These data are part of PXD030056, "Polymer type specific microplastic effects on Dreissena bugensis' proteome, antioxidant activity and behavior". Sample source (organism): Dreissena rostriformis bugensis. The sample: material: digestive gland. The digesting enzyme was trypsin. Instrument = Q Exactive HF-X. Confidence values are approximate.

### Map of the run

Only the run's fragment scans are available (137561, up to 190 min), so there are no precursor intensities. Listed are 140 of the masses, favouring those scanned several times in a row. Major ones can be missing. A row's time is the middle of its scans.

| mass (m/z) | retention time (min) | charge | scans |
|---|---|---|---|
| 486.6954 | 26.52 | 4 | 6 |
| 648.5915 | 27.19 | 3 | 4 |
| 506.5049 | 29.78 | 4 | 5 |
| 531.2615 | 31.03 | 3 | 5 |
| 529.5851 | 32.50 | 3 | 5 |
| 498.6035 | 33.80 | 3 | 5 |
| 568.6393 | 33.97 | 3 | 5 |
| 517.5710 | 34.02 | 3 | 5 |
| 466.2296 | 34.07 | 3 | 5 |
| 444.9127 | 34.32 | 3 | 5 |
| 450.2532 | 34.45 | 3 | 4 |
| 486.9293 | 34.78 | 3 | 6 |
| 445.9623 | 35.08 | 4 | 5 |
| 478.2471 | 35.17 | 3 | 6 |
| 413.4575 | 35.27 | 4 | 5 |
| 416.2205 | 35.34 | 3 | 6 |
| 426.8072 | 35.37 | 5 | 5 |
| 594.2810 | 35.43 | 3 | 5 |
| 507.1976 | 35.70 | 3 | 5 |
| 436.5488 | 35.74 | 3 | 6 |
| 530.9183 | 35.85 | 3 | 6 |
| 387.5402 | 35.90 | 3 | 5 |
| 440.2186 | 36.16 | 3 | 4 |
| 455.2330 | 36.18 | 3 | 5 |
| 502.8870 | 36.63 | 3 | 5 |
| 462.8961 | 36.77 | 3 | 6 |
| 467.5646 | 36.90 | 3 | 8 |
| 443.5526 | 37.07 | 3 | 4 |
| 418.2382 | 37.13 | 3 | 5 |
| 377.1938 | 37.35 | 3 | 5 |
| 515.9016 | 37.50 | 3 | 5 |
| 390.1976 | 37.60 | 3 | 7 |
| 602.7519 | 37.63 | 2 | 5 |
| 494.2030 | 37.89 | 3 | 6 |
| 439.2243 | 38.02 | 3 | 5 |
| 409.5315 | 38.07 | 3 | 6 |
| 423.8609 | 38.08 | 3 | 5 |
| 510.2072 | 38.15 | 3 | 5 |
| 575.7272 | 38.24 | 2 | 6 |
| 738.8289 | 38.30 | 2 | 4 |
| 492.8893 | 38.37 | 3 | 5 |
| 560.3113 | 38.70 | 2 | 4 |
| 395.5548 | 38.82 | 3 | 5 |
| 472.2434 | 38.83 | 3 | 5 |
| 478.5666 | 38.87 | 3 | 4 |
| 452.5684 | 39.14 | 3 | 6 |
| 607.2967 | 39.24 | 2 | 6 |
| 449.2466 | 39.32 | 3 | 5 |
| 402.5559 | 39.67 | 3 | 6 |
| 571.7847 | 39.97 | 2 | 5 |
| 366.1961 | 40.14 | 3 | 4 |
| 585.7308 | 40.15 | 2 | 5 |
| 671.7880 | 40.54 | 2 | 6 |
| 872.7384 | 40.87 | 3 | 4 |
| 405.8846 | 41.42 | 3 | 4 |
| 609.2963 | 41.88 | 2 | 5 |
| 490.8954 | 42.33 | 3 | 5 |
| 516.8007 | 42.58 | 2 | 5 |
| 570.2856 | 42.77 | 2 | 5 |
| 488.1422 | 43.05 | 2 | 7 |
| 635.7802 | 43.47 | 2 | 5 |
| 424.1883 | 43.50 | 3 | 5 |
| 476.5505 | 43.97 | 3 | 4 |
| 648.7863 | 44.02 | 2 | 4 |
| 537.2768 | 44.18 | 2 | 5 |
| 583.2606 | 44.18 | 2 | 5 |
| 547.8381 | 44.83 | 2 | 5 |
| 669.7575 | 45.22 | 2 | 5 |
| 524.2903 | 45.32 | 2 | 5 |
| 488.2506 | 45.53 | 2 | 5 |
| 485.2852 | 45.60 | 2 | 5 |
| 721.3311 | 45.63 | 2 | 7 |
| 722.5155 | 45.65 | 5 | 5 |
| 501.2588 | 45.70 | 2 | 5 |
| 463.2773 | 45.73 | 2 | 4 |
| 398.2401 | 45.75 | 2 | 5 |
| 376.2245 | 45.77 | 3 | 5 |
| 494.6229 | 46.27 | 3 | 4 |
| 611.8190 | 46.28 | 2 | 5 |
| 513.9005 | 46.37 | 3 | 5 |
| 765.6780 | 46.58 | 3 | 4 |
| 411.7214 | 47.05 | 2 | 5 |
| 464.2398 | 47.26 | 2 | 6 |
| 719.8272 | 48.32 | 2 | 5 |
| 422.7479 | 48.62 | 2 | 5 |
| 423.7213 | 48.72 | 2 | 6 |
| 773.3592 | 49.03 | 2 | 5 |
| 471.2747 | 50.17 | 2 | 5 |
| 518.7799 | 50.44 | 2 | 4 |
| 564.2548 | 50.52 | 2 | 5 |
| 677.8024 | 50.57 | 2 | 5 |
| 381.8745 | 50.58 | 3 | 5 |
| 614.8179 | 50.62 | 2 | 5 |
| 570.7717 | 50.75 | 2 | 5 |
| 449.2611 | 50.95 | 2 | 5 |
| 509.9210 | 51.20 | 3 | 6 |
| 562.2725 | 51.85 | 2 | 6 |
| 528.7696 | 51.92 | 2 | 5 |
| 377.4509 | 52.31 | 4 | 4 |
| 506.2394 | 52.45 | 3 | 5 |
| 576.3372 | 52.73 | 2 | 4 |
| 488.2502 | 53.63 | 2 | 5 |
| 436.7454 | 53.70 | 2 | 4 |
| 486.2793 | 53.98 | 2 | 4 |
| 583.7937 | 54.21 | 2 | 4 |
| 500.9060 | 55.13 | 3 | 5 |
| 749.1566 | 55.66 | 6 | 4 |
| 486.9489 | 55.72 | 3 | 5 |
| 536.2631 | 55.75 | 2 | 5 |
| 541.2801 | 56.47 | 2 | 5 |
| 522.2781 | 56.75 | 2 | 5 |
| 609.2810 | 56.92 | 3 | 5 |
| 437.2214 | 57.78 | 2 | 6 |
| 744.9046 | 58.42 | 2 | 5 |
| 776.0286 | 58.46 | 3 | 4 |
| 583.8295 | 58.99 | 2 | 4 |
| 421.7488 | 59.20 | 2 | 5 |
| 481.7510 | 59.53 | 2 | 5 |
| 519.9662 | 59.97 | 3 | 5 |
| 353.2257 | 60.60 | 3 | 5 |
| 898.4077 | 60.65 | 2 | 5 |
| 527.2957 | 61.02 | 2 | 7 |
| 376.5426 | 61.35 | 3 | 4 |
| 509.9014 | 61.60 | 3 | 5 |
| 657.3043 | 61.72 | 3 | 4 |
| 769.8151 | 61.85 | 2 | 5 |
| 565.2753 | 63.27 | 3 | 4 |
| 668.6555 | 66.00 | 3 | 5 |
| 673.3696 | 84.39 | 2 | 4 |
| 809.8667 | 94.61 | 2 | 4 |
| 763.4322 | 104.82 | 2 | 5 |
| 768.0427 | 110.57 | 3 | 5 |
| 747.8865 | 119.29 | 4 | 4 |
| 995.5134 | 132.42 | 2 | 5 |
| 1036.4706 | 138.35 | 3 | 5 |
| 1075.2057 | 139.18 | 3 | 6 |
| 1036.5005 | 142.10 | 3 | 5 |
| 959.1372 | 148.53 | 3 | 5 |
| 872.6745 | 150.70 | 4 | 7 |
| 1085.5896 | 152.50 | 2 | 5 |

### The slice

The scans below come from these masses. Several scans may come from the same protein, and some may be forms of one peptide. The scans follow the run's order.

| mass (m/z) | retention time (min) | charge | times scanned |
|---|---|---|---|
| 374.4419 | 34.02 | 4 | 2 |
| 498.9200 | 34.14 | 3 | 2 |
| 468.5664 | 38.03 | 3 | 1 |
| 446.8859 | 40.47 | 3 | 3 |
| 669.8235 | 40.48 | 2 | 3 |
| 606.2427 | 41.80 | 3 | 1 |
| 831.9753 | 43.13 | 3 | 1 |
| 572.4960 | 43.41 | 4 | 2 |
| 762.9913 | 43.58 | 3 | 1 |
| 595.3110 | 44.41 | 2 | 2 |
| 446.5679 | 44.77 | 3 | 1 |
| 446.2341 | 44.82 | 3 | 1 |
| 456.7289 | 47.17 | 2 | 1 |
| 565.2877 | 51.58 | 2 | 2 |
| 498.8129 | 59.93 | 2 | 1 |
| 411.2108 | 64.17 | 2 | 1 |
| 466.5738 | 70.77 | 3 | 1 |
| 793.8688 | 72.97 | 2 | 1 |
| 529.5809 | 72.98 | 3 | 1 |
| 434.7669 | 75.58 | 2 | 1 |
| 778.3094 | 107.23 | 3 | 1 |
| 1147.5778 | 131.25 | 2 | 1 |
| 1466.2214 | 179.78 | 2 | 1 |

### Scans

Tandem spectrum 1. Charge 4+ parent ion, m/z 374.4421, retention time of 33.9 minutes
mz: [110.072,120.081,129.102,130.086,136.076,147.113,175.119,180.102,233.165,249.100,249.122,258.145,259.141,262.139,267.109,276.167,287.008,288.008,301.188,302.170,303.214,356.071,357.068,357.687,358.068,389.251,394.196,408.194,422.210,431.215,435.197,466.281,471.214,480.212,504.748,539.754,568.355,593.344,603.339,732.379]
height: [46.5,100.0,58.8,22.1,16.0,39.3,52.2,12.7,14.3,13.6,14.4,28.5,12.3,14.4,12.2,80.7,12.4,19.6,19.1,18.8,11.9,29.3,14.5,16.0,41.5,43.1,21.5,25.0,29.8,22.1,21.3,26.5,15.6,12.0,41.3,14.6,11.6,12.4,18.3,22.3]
Peak labels:
* 175.119 = y1 +R
* 276.167 = y2 +T
* 389.251 = y3 +L
* 593.344 = y5 +GF
* 435.197 = b3 +RYD
* 408.194 = b6(2+) +KDH
* 259.141 = y2-17
* 471.214 = b8-18(2+)
* 110.072 = Imm-H
* 120.081 = Imm-F
* 136.076 = Imm-Y
Proposed sequence: RYDKDHSGFLTR (near certain, 99%)

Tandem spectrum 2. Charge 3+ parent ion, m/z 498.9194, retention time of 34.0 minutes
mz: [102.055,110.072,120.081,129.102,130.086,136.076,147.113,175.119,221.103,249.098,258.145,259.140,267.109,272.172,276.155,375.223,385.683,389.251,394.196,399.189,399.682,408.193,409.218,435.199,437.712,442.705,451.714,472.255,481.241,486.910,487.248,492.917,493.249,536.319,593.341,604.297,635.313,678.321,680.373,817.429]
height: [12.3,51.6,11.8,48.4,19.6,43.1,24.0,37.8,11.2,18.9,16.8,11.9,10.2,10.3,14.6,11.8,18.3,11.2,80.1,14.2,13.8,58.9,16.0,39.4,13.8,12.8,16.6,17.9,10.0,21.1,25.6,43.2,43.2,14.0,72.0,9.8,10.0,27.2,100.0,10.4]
Same neutral mass as scan 1, in a different charge state and at about the same time. Shared peaks include scan 1's b3, b6(2+), y1, y3 and y5.
Peak labels:
* 175.119 = y1 +R
* 389.251 = y3 +LT
* 536.319 = y4 +F
* 593.341 = y5 +G
* 680.373 = y6 +S
* 817.429 = y7 +H
* 409.218 = y7(2+)
* 435.199 = b3 +RYD
* 678.321 = b5 +KD
* 408.193 = b6(2+) +H
* 451.714 = b7(2+) +S
* 259.140 = y2-17
* 399.189 = b6-18(2+)
* 399.682 = b6-17(2+)
* 442.705 = b7-18(2+)
* 492.917 = precursor-18(3+)
* 493.249 = precursor-17(3+)
* 110.072 = Imm-H
* 120.081 = Imm-F
* 136.076 = Imm-Y
Proposed sequence: RYDKDHSGFLTR (near certain, 99%)

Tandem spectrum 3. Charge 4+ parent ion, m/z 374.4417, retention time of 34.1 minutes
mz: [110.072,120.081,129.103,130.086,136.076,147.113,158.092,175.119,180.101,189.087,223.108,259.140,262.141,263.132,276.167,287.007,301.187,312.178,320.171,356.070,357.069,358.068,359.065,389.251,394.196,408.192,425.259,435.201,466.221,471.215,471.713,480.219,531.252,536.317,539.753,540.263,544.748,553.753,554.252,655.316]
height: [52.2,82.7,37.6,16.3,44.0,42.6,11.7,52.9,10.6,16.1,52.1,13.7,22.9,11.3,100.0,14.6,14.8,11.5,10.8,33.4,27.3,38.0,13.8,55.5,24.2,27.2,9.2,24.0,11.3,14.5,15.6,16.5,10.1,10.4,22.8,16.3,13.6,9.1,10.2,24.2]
Same neutral mass as scan 2, at another charge and at about the same time. Shared peaks include scan 2's b3, b6(2+), y1, y3 and y4.
Peak labels:
* 175.119 = y1 +R
* 276.167 = y2 +T
* 389.251 = y3 +L
* 536.317 = y4 +F
* 320.171 = b2 +RY
* 435.201 = b3 +D
* 408.192 = b6(2+) +KDH
* 480.219 = b8(2+) +SG
* 553.753 = b9(2+) +F
* 158.092 = y1-17
* 259.140 = y2-17
* 471.215 = b8-18(2+)
* 544.748 = b9-18(2+)
* 110.072 = Imm-H
* 120.081 = Imm-F
* 136.076 = Imm-Y
* 471.713 = b8-18(2+) 13C
* 554.252 = b9(2+) 13C
Proposed sequence: RYDKDHSGFLTR (near certain, 99%)

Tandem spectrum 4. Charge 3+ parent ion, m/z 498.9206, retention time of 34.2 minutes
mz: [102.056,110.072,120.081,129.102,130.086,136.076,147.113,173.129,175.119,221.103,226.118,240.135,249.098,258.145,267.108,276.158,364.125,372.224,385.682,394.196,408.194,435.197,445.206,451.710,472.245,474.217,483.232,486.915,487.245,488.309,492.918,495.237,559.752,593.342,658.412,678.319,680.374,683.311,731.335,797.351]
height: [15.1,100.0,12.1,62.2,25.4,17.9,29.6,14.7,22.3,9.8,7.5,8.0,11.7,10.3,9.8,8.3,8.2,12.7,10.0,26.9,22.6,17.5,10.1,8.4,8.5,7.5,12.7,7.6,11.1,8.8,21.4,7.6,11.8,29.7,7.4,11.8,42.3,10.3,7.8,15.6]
The same neutral mass as scan 1, in a different charge state and at about the same time. Recurring here: scan 1's b3, b6(2+), y1 and y5.
Peak labels:
* 175.119 = y1 +R
* 593.342 = y5
* 680.374 = y6 +S
* 435.197 = b3 +RYD
* 678.319 = b5 +KD
* 408.194 = b6(2+) +H
* 451.710 = b7(2+) +S
* 372.224 = y3-17
* 492.918 = precursor-18(3+)
* 110.072 = Imm-H
* 120.081 = Imm-F
* 136.076 = Imm-Y
Proposed sequence: RYDKDHSGFLTR (very likely, 90%)

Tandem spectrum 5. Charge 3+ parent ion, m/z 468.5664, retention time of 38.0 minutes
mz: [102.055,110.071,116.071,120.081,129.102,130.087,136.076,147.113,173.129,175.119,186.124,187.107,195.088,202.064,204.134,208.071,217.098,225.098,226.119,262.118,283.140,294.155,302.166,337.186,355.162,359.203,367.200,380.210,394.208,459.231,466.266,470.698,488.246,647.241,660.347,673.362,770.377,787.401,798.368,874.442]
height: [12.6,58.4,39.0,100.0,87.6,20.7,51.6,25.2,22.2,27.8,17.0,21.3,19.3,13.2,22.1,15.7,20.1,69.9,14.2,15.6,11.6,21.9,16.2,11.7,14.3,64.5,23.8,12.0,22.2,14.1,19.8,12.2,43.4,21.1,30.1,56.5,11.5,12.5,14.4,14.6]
Peak labels: none made
Proposed sequence: unidentified

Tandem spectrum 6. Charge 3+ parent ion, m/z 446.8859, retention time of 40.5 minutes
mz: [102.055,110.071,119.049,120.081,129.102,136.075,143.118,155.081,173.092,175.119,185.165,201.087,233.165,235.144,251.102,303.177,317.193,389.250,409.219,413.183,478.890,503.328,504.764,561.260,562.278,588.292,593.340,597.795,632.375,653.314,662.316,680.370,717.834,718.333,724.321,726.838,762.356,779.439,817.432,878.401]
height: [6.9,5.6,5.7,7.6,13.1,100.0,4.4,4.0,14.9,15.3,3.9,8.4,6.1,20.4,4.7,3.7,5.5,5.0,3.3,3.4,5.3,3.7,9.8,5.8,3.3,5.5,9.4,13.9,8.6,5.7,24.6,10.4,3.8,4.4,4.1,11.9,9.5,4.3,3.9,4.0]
Against scan 2, this peptide measures about 156.10 Da lighter. Recurring here: scan 2's y1, y3, y5, y6, y7 and y7(2+).
Peak labels:
* 175.119 = y1 +R
* 389.250 = y3 +LT
* 593.340 = y5 +GF
* 680.370 = y6 +S
* 817.432 = y7 +H
* 409.219 = y7(2+)
* 588.292 = y10(2+) +DKD
* 251.102 = a2
* 110.071 = Imm-H
* 120.081 = Imm-F
* 136.075 = Imm-Y
Proposed sequence: YDKDHSGFLTR (near certain, 99%)

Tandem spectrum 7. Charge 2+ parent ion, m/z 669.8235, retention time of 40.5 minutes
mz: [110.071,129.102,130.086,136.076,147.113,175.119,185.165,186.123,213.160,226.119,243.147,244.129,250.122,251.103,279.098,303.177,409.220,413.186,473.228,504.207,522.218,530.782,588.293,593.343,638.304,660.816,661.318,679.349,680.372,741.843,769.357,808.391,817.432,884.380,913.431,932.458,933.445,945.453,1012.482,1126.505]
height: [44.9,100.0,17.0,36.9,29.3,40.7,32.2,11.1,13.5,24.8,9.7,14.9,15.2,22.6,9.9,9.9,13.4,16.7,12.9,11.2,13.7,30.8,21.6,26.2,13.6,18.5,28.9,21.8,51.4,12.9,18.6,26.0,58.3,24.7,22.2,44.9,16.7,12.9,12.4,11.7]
The same neutral mass as scan 6, in a different charge state and at about the same time. Shared peaks include that scan's y1, y5, y6, y7, y7(2+) and y10(2+).
Peak labels:
* 175.119 = y1 +R
* 593.343 = y5
* 680.372 = y6 +S
* 817.432 = y7 +H
* 409.220 = y7(2+)
* 932.458 = y8 +D
* 530.782 = y9(2+) +K
* 588.293 = y10(2+) +D
* 279.098 = b2 +YD
* 522.218 = b4 +KD
* 504.207 = b4-18
* 251.103 = a2
* 660.816 = precursor-18(2+)
* 661.318 = precursor-17(2+)
* 244.129 = int. DK
* 110.071 = Imm-H
* 136.076 = Imm-Y
Proposed sequence: YDKDHSGFLTR (near certain, 99%)

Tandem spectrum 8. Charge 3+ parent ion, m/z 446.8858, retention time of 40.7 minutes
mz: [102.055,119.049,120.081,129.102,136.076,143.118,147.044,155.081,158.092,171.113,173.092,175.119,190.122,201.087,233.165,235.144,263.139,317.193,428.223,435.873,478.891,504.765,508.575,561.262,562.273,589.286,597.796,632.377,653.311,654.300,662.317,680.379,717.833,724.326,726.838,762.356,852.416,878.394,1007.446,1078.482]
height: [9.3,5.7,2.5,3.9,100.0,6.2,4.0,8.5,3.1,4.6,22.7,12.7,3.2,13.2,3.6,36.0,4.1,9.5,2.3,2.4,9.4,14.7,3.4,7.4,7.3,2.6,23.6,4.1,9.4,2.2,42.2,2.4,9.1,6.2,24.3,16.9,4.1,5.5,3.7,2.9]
Peak labels:
* 175.119 = y1 +R
* 680.379 = y6
* 158.092 = y1-17
* 120.081 = Imm-F
* 136.076 = Imm-Y
Proposed sequence: YDKDHSGFLTR (toss-up, 60%)
Probable second peptide in the scan: YVAEEADRKYDEAAR, charge 4, m/z 447.22; its peaks: b2 263.139, y3 317.193, y5 561.262, y6 724.326, y7 852.416

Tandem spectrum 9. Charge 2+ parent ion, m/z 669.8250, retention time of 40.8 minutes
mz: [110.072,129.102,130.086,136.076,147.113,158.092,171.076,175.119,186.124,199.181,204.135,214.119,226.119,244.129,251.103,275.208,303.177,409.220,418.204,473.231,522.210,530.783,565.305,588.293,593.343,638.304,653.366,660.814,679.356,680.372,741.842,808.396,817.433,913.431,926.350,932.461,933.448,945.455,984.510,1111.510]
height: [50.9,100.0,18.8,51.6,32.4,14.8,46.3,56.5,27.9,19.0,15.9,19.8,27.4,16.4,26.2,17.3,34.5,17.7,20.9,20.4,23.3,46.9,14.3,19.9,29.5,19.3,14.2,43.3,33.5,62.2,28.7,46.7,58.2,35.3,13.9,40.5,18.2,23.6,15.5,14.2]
The same neutral mass as scan 6, at another charge and at about the same time. The peaks in common include that scan's y1, y5, y6, y7, y7(2+) and y10(2+).
Peak labels:
* 175.119 = y1 +R
* 593.343 = y5
* 680.372 = y6 +S
* 817.433 = y7 +H
* 409.220 = y7(2+)
* 932.461 = y8 +D
* 530.783 = y9(2+) +K
* 588.293 = y10(2+) +D
* 158.092 = y1-17
* 251.103 = a2
* 660.814 = precursor-18(2+)
* 244.129 = int. DK
* 110.072 = Imm-H
* 136.076 = Imm-Y
Proposed sequence: YDKDHSGFLTR (near certain, 99%)

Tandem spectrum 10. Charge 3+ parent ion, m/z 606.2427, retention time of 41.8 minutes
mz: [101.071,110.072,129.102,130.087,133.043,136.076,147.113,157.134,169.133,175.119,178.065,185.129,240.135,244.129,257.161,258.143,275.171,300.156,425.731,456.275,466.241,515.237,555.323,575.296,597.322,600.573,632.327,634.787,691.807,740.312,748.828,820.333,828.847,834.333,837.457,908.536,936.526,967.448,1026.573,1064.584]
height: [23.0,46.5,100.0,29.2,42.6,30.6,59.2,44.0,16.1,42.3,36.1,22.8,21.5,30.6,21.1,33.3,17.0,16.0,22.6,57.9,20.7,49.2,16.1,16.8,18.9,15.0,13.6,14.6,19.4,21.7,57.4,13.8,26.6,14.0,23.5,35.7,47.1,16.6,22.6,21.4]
Peak labels:
* 175.119 = y1 +R
* 466.241 = y3 +QY
* 425.731 = y6(2+) +VRD[Methyl]
* 634.787 = y9(2+) +C[Carbamidomethyl]EE
* 691.807 = y10(2+) +N
* 748.828 = y11(2+) +N
* 828.847 = y12(2+) +C[Carbamidomethyl]
* 740.312 = y11-17(2+)
* 820.333 = y12-17(2+)
* 133.043 = a1
* 600.573 = precursor-17(3+)
* 101.071 = Imm-Q
* 136.076 = Imm-Y
Proposed sequence: C[Carbamidomethyl]C[Carbamidomethyl]NNC[Carbamidomethyl]EEVRD[Methyl]QYR (toss-up, 55%) / C[Carbamidomethyl]C[Carbamidomethyl]NNC[Carbamidomethyl]EEVR[Methyl]DQYR (long shot, 25%)

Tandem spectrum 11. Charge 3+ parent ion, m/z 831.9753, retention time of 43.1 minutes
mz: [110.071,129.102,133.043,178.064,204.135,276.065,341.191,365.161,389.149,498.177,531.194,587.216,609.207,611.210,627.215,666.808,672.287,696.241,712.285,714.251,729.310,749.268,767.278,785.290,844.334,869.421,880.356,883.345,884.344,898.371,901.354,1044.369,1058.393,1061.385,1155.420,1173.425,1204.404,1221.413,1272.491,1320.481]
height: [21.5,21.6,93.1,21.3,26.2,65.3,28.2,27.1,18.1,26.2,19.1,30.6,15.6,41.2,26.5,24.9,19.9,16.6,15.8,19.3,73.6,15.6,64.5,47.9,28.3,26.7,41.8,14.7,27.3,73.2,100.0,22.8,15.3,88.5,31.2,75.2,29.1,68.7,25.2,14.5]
Peak labels: none made
Proposed sequence: no reliable match

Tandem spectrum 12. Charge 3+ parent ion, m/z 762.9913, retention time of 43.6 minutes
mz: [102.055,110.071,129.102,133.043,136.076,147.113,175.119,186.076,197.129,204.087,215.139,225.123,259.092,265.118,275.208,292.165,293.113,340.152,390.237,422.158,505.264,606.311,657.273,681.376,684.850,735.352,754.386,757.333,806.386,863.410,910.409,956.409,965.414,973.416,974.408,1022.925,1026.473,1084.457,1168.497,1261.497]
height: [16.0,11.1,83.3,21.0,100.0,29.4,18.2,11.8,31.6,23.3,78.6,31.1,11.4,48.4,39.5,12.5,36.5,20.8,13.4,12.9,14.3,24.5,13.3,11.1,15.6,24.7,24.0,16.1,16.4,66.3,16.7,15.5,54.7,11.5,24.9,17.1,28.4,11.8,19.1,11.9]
Peak labels:
* 147.113 = y1 +K
* 275.208 = y2 +K
* 390.237 = y3 +D
* 505.264 = y4 +D
* 606.311 = y5 +T
* 735.352 = y6 +E
* 806.386 = y7 +A
* 863.410 = y8 +G
* 1026.473 = y9 +Y
* 965.414 = y16(2+)
* 1022.925 = y17(2+) +D
* 1261.497 = b10
* 129.102 = y1-18
* 1168.497 = y10-18
* 956.409 = y16-18(2+)
* 225.123 = b2-18
* 340.152 = b3-18
* 1084.457 = b9-17
* 102.055 = a1
* 215.139 = a2
* 133.043 = Imm-C(cam)
* 136.076 = Imm-Y
Proposed sequence: ELDPNRC[Carbamidomethyl]ESC[Carbamidomethyl]YGAETDDKK (near certain, 99%)

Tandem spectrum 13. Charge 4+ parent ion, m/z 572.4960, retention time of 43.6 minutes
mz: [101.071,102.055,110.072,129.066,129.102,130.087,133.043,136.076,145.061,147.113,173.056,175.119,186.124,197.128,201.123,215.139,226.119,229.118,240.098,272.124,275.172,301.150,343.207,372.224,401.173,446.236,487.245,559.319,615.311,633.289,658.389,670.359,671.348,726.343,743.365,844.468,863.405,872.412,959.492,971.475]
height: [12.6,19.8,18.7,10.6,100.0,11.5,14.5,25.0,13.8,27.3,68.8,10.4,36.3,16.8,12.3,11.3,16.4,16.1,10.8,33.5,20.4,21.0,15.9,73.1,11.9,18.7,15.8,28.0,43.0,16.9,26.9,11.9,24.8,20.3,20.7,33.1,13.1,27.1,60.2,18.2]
Peak labels:
* 147.113 = y1 +K
* 863.405 = y8
* 129.102 = y1-18
* 130.087 = y1-17
* 372.224 = y3-18
* 487.245 = y4-18
* 102.055 = a1
* 215.139 = a2
* 133.043 = Imm-C(cam)
* 136.076 = Imm-Y
Proposed sequence: ELDPNRC[Carbamidomethyl]ESC[Carbamidomethyl]YGAETDDKK (long shot, 35%) / KELDPNRC[Carbamidomethyl]ESC[Carbamidomethyl]YGAETDDK (long shot, 25%)
Probable second peptide in the scan: GKDWVINGQK, charge 2, m/z 572.81; its peaks: b2 186.124, y2 275.172, b3 301.150, y4 446.236, y5 559.319, y6 658.389, y7 844.468, y8 959.492

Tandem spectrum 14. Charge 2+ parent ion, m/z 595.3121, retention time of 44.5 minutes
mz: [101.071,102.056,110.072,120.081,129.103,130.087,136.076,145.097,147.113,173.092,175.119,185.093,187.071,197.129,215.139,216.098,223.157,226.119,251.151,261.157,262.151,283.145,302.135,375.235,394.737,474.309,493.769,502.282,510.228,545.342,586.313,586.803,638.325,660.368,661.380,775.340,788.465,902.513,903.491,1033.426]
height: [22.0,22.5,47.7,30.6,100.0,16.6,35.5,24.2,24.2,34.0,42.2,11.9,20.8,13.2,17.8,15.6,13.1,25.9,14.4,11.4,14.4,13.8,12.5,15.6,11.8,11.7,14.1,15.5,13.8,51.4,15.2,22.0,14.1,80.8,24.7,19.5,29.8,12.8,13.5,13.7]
Peak labels:
* 175.119 = y1 +R
* 262.151 = y2 +S
* 375.235 = y3 +I
* 474.309 = y4 +V
* 545.342 = y5 +A
* 660.368 = y6 +D
* 788.465 = y7 +K
* 394.737 = y7(2+)
* 902.513 = y8 +N
* 502.282 = y9(2+) +T
* 187.071 = b2 +AD
* 493.769 = y9-17(2+)
* 586.313 = precursor-18(2+)
* 586.803 = precursor-17(2+)
Proposed sequence: ADTNKDAVISR (near certain, 99%)

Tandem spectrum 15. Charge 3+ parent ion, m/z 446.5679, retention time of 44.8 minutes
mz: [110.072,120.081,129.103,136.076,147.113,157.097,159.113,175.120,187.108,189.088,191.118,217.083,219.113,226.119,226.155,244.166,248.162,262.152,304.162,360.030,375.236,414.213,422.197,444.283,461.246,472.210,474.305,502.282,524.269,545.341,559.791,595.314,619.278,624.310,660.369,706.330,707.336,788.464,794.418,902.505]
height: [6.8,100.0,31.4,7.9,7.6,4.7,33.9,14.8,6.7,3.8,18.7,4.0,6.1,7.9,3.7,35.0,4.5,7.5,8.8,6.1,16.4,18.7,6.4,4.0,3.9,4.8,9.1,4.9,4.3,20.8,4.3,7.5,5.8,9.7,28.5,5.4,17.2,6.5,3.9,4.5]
Peak labels:
* 175.120 = y1 +R
* 262.152 = y2 +S
* 375.236 = y3 +I
* 474.305 = y4 +V
* 545.341 = y5 +A
* 660.369 = y6 +D
* 788.464 = y7 +K
* 902.505 = y8 +N
* 502.282 = y9(2+) +T
* 559.791 = y10(2+) +D
* 595.314 = y11(2+) +A
* 219.113 = b2 +FA
* 191.118 = a2
* 189.088 = int. DT-28
* 217.083 = int. DT
* 120.081 = Imm-F
Proposed sequence: FADTNKDAVISR picked at isotope +1 (near certain, 99%)

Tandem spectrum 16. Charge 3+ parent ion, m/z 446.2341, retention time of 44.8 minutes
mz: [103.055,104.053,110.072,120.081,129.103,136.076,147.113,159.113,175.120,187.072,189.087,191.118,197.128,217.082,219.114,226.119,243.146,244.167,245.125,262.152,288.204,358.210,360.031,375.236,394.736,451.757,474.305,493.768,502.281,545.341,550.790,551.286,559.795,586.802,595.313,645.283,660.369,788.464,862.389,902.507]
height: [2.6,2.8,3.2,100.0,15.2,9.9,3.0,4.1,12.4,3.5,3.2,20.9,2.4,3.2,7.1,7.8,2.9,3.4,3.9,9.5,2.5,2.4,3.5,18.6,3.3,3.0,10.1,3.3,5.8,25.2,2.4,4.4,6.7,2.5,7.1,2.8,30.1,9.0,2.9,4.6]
Compared with scan 14, the neutral mass is about 147.07 Da heavier. Recurring here: scan 14's y3, y4, y5, y6, y7, y7(2+), y8 and y9(2+).
Peak labels:
* 175.120 = y1 +R
* 262.152 = y2 +S
* 375.236 = y3 +I
* 474.305 = y4 +V
* 545.341 = y5 +A
* 660.369 = y6 +D
* 788.464 = y7 +K
* 394.736 = y7(2+)
* 902.507 = y8 +N
* 451.757 = y8(2+)
* 502.281 = y9(2+) +T
* 559.795 = y10(2+) +D
* 595.313 = y11(2+) +A
* 219.114 = b2 +FA
* 245.125 = y2-17
* 358.210 = y3-17
* 493.768 = y9-17(2+)
* 550.790 = y10-18(2+)
* 551.286 = y10-17(2+)
* 586.802 = y11-17(2+)
* 191.118 = a2
* 187.072 = int. AD
* 189.087 = int. DT-28
* 217.082 = int. DT
* 243.146 = int. NK
* 120.081 = Imm-F
Proposed sequence: FADTNKDAVISR (near certain, 99%)

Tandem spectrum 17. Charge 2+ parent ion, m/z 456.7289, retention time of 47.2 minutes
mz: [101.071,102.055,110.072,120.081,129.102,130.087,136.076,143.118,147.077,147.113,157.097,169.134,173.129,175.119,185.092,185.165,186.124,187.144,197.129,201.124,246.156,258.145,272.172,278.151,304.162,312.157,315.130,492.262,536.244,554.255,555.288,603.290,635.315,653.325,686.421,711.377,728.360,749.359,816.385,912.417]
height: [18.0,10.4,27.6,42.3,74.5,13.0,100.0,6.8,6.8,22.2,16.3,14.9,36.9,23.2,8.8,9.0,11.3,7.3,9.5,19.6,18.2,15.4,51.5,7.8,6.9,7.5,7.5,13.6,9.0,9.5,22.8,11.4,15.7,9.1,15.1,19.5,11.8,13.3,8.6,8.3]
Peak labels:
* 147.113 = y1 +K
* 278.151 = y2 +M
* 728.360 = y6
* 185.092 = b2 +SP
* 635.315 = b6
* 129.102 = y1-18
* 130.087 = y1-17
* 157.097 = a2
* 136.076 = Imm-Y
Proposed sequence: SPSYVTMK (very likely, 90%)

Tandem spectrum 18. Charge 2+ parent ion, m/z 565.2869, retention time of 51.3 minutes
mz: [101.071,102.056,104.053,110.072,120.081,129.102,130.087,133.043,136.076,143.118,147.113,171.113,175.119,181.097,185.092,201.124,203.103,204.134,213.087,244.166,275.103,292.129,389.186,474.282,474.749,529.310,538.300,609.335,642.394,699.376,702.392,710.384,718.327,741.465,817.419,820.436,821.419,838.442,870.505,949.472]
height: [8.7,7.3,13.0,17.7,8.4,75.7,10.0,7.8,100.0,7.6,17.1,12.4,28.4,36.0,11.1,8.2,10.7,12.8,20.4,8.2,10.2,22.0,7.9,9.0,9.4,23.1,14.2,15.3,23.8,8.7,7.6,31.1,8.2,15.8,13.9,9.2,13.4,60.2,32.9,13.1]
Peak labels:
* 175.119 = y1 +R
* 538.300 = y4 +SYL
* 609.335 = y5 +A
* 710.384 = y6 +T
* 838.442 = y7 +Q
* 292.129 = b2 +YQ
* 820.436 = y7-18
* 821.419 = y7-17
* 949.472 = y8-17
* 474.749 = y8-18(2+)
* 275.103 = b2-17
* 101.071 = Imm-Q
* 136.076 = Imm-Y
Proposed sequence: YQQTASYLR (near certain, 99%)
Probable second peptide in the scan: MKEVLGVTPR, charge 2, m/z 565.32; its peaks: b3 389.186, y5 529.310, y6 642.394, y7 741.465, y8 870.505

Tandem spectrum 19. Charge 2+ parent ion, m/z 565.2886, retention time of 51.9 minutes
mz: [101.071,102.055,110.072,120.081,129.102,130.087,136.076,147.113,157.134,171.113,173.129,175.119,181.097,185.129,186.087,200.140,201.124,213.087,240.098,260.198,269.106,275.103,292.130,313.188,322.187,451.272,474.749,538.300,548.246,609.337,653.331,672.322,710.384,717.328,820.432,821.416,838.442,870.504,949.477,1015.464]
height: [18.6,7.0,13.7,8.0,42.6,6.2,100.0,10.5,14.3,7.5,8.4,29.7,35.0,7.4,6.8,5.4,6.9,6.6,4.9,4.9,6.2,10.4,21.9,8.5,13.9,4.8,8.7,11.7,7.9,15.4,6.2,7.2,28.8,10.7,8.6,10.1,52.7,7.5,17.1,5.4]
The same precursor as scan 18. Recurring here: scan 18's b2, y1, y4, y5, y6 and y7.
Peak labels:
* 175.119 = y1 +R
* 538.300 = y4 +SYL
* 609.337 = y5 +A
* 710.384 = y6 +T
* 838.442 = y7 +Q
* 292.130 = b2 +YQ
* 820.432 = y7-18
* 821.416 = y7-17
* 949.477 = y8-17
* 474.749 = y8-18(2+)
* 275.103 = b2-17
* 101.071 = Imm-Q
* 136.076 = Imm-Y
Proposed sequence: YQQTASYLR (very likely, 90%)

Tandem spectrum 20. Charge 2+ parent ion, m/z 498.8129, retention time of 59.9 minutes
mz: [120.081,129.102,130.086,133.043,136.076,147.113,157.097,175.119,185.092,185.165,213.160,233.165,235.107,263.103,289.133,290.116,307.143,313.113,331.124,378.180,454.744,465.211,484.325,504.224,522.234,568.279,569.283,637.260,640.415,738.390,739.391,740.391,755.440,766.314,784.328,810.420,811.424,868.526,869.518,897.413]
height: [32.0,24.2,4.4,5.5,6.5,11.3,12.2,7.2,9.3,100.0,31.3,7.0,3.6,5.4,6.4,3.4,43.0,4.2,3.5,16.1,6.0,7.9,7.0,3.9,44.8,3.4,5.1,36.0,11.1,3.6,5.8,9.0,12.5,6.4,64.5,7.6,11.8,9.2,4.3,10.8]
Peak labels:
* 175.119 = y1 +R
* 484.325 = y4 +PVI
* 640.415 = y6 +GV
* 755.440 = y7 +D
* 868.526 = y8 +L
Proposed sequence: KLDGVPVIR (very likely, 90%)

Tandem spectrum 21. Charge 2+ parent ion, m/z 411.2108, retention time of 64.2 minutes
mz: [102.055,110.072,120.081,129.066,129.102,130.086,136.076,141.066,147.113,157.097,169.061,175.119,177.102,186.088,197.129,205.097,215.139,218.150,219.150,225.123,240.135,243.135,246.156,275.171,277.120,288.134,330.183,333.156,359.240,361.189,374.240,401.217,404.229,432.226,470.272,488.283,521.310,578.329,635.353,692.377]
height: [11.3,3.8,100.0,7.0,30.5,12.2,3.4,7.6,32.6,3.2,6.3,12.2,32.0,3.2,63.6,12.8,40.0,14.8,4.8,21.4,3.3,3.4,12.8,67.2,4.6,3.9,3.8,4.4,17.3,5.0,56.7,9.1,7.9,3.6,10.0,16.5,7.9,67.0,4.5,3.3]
Peak labels:
* 147.113 = y1 +K
* 374.240 = y3 +NL
* 521.310 = y4 +F
* 578.329 = y5 +G
* 129.102 = y1-18
* 130.086 = y1-17
* 432.226 = int. GFNL
* 120.081 = Imm-F
Proposed sequence: QDGFNLK (likely, 70%)

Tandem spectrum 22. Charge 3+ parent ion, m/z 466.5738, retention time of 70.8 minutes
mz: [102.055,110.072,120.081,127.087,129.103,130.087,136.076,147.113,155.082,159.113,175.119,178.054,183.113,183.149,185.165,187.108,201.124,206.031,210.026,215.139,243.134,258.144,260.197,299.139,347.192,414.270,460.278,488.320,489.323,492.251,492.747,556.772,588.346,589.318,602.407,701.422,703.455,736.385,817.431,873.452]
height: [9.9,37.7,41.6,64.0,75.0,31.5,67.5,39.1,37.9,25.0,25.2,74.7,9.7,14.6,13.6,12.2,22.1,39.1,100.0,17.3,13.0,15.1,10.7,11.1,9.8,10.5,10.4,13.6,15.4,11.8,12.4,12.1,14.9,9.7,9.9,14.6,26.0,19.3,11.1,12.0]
Peak labels: none made
Proposed sequence: unidentified

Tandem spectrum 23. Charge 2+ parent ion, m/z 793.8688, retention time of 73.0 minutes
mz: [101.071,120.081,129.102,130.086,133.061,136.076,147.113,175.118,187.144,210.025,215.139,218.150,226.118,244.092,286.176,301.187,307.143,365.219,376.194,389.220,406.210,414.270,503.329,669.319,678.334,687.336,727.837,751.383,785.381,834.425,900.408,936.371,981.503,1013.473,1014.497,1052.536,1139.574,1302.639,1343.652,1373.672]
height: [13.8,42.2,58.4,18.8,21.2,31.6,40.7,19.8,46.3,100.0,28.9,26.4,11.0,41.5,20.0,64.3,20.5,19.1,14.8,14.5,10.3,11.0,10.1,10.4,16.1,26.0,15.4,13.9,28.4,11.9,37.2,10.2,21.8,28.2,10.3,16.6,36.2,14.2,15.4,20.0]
Peak labels:
* 147.113 = y1 +K
* 218.150 = y2 +A
* 365.219 = y3 +F
* 785.381 = y6 +YEQ
* 900.408 = y7 +D
* 1343.652 = y11
* 244.092 = b2 +DQ
* 687.336 = b6
* 129.102 = y1-18
* 130.086 = y1-17
* 727.837 = y12-17(2+)
* 669.319 = b6-18
* 101.071 = Imm-Q
* 120.081 = Imm-F
* 136.076 = Imm-Y
Proposed sequence: DQSDKIDYEQFAK (near certain, 99%)

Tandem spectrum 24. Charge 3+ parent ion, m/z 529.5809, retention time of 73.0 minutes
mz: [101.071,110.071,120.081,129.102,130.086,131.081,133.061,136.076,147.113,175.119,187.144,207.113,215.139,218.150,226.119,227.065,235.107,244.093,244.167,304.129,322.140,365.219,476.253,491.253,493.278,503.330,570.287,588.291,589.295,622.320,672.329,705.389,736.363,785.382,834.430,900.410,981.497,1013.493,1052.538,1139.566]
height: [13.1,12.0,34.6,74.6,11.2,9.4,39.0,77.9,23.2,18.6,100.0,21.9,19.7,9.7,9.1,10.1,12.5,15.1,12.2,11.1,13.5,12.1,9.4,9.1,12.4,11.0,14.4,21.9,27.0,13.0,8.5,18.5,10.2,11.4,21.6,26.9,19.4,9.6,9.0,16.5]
Same neutral mass as scan 23, in a different charge state and at about the same time. The peaks in common include scan 23's b2, y1, y2, y3, y6 and y7.
Peak labels:
* 147.113 = y1 +K
* 218.150 = y2 +A
* 365.219 = y3 +F
* 493.278 = y4 +Q
* 622.320 = y5 +E
* 785.382 = y6 +Y
* 900.410 = y7 +D
* 1013.493 = y8 +I
* 672.329 = y11(2+) +SDK
* 736.363 = y12(2+) +Q
* 244.093 = b2 +DQ
* 129.102 = y1-18
* 130.086 = y1-17
* 476.253 = y4-17
* 227.065 = b2-17
* 101.071 = Imm-Q
* 120.081 = Imm-F
* 136.076 = Imm-Y
Proposed sequence: DQSDKIDYEQFAK (near certain, 99%)

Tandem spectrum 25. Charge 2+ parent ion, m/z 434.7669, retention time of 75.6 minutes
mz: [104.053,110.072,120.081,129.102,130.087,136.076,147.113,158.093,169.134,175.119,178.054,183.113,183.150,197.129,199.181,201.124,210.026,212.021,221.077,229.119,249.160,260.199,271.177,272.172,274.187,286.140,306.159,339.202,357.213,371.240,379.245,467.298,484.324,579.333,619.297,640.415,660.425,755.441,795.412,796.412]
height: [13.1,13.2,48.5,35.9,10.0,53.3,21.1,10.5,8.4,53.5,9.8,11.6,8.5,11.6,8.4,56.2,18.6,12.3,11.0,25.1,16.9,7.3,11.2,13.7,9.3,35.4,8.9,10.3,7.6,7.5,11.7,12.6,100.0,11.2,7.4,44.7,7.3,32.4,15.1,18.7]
Compared with scan 20, this peptide measures about 128.09 Da lighter. Recurring here: scan 20's y1, y4, y6 and y7.
Peak labels:
* 175.119 = y1 +R
* 484.324 = y4 +PVI
* 640.415 = y6 +GV
* 755.441 = y7 +D
* 229.119 = b2 +LD
* 286.140 = b3 +G
* 158.093 = y1-17
* 271.177 = y2-17
* 467.298 = y4-17
* 201.124 = a2
* 169.134 = int. VP-28
* 197.129 = int. VP
Proposed sequence: LDGVPVIR (very likely, 90%)

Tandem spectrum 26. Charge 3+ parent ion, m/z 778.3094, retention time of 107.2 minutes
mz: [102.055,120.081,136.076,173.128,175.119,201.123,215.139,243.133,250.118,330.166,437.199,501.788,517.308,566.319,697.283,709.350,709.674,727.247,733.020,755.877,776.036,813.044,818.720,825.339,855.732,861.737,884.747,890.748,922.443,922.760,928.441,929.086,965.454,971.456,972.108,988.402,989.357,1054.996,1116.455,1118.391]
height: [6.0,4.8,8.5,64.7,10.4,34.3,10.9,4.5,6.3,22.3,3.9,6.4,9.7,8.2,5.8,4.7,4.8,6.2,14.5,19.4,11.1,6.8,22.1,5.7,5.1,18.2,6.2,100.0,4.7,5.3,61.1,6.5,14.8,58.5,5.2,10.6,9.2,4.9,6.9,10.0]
Peak labels:
* 175.119 = y1 +R
* 437.199 = y3 +MM
* 697.283 = y5 +ME
* 825.339 = y6 +Q
* 988.402 = y7 +Y
* 1116.455 = y8 +Q
* 727.247 = b6
* 989.357 = b8 +FD
* 1118.391 = b9 +E
* 102.055 = Imm-E
* 120.081 = Imm-F
* 136.076 = Imm-Y
Proposed sequence: HSEEEDFDEVQYQMEMMR (very likely, 90%)

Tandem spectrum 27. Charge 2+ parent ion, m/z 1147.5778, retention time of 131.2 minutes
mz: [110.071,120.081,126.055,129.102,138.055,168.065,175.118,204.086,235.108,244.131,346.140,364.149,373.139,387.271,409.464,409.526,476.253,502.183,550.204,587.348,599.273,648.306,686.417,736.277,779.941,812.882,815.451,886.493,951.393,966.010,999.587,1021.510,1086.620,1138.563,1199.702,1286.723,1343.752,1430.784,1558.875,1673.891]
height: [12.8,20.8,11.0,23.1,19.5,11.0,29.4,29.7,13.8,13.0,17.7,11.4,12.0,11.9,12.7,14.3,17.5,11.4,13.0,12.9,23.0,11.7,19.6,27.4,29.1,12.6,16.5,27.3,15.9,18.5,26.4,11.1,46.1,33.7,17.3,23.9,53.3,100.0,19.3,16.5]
Peak labels: none made
Proposed sequence: no peptide assigned

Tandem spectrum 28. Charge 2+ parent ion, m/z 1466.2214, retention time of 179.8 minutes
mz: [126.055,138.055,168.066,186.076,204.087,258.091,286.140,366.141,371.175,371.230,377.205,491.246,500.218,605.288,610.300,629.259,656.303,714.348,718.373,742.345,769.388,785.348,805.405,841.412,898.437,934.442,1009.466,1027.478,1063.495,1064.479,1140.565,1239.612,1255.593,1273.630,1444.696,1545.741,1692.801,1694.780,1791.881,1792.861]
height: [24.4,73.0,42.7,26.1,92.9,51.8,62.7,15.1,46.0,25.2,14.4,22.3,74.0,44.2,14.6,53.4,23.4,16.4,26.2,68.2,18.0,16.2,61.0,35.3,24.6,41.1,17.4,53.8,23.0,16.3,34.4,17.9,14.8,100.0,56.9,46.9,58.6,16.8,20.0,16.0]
Peak labels:
* 377.205 = y3 +TEK
* 491.246 = y4 +N
* 605.288 = y5 +N
* 718.373 = y6 +L
* 805.405 = y7 +S
* 934.442 = y8 +E
* 1063.495 = y9 +E
* 1273.630 = y11 +PL
* 1444.696 = y13 +GN
* 1545.741 = y14 +T
* 1692.801 = y15 +F
* 1791.881 = y16 +V
* 286.140 = b3 +LGD
* 656.303 = b6 +LPC[Carbamidomethyl]
* 769.388 = b7 +L
* 898.437 = b8 +E
* 1027.478 = b9 +E
* 1140.565 = b10 +L
* 1239.612 = b11 +V
* 714.348 = y13-17(2+)
* 1009.466 = b9-18
* 258.091 = int. PC[Carbamidomethyl]
* 371.175 = int. LPC[Carbamidomethyl]
* 500.218 = int. PC[Carbamidomethyl]LE
* 629.259 = int. PC[Carbamidomethyl]LEE
* 742.345 = int. PC[Carbamidomethyl]LEEL
Proposed sequence: LGDLPC[Carbamidomethyl]LEELVFTGNPLEESLNNTEK (near certain, 99%)

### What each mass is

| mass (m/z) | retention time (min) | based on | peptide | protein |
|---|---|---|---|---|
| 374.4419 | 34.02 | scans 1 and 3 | RYDKDHSGFLTR | EF-hand domain-containing protein (A0A9D3YXX2) |
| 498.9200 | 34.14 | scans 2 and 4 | RYDKDHSGFLTR | EF-hand domain-containing protein (A0A9D3YXX2) |
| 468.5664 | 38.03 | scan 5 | unknown | - |
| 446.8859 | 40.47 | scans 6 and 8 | YDKDHSGFLTR | EF-hand domain-containing protein (A0A9D3YXX2) |
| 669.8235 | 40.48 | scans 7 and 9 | YDKDHSGFLTR | EF-hand domain-containing protein (A0A9D3YXX2) |
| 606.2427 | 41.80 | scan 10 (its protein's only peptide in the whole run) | C[Carbamidomethyl]C[Carbamidomethyl]NNC[Carbamidomethyl]EEVRD[Methyl]QYR (uncertain) | Endoplasmic reticulum-Golgi intermediate compartment protein 3 (A0A9D4BUN5), if the peptide is right (rests on one peptide) |
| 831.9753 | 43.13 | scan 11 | unknown | - |
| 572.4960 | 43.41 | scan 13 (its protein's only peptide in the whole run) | ELDPNRC[Carbamidomethyl]ESC[Carbamidomethyl]YGAETDDKK (only a guess) | Endoplasmic reticulum-Golgi intermediate compartment protein 3 (A0A9D4BUN5), if the peptide is right (rests on one peptide) |
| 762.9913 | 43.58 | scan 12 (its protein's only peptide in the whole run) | ELDPNRC[Carbamidomethyl]ESC[Carbamidomethyl]YGAETDDKK | Endoplasmic reticulum-Golgi intermediate compartment protein 3 (A0A9D4BUN5) (rests on one peptide) |
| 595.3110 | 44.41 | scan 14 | ADTNKDAVISR | EF-hand domain-containing protein (A0A9D3YXX2) |
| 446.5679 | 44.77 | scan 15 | FADTNKDAVISR picked at isotope +1 | EF-hand domain-containing protein (A0A9D3YXX2) |
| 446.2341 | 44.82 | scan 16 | FADTNKDAVISR | EF-hand domain-containing protein (A0A9D3YXX2) |
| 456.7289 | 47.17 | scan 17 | SPSYVTMK | Reelin (A0A9D4FR46) |
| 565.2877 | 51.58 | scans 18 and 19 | YQQTASYLR | EF-hand domain-containing protein (A0A9D3YXX2) |
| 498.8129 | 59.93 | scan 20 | KLDGVPVIR | Dynein axonemal light chain 1 (A0A9D4L574) |
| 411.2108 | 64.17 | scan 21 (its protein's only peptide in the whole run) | QDGFNLK (uncertain) | Histone-lysine N-methyltransferase PRDM9 (A0A9D4D8V5), if the peptide is right (rests on one peptide) |
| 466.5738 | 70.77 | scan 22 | unknown | - |
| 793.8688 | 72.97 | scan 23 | DQSDKIDYEQFAK | EF-hand domain-containing protein (A0A9D3YXX2) |
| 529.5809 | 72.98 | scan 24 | DQSDKIDYEQFAK | EF-hand domain-containing protein (A0A9D3YXX2) |
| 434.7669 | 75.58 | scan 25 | LDGVPVIR | Dynein axonemal light chain 1 (A0A9D4L574) |
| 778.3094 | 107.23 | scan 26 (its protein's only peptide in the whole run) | HSEEEDFDEVQYQMEMMR | JAB1/MPN/MOV34 metalloenzyme domain-containing protein (A0A9D3YGY8) (rests on one peptide) |
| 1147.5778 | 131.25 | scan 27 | unknown | - |
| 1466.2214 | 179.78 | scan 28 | LGDLPC[Carbamidomethyl]LEELVFTGNPLEESLNNTEK | Dynein axonemal light chain 1 (A0A9D4L574) |

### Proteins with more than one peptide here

- Scans 1, 2, 3, 4, 6, 7, 9, 14, 15, 16, 18, 19, 23 and 24: 6 peptides of EF-hand domain-containing protein (DPMN_067769, A0A9D3YXX2, Dreissena polymorpha). These scans cover residues 62-73, 99-110, 157-165 and 211-223 of its 231 residues. Scan 8 may belong here too.
- Scans 20, 25 and 28: 3 peptides of Dynein axonemal light chain 1 (DPMN_094497, A0A9D4L574, Dreissena polymorpha). These scans cover residues 136-161 and 176-184 of its 190 residues.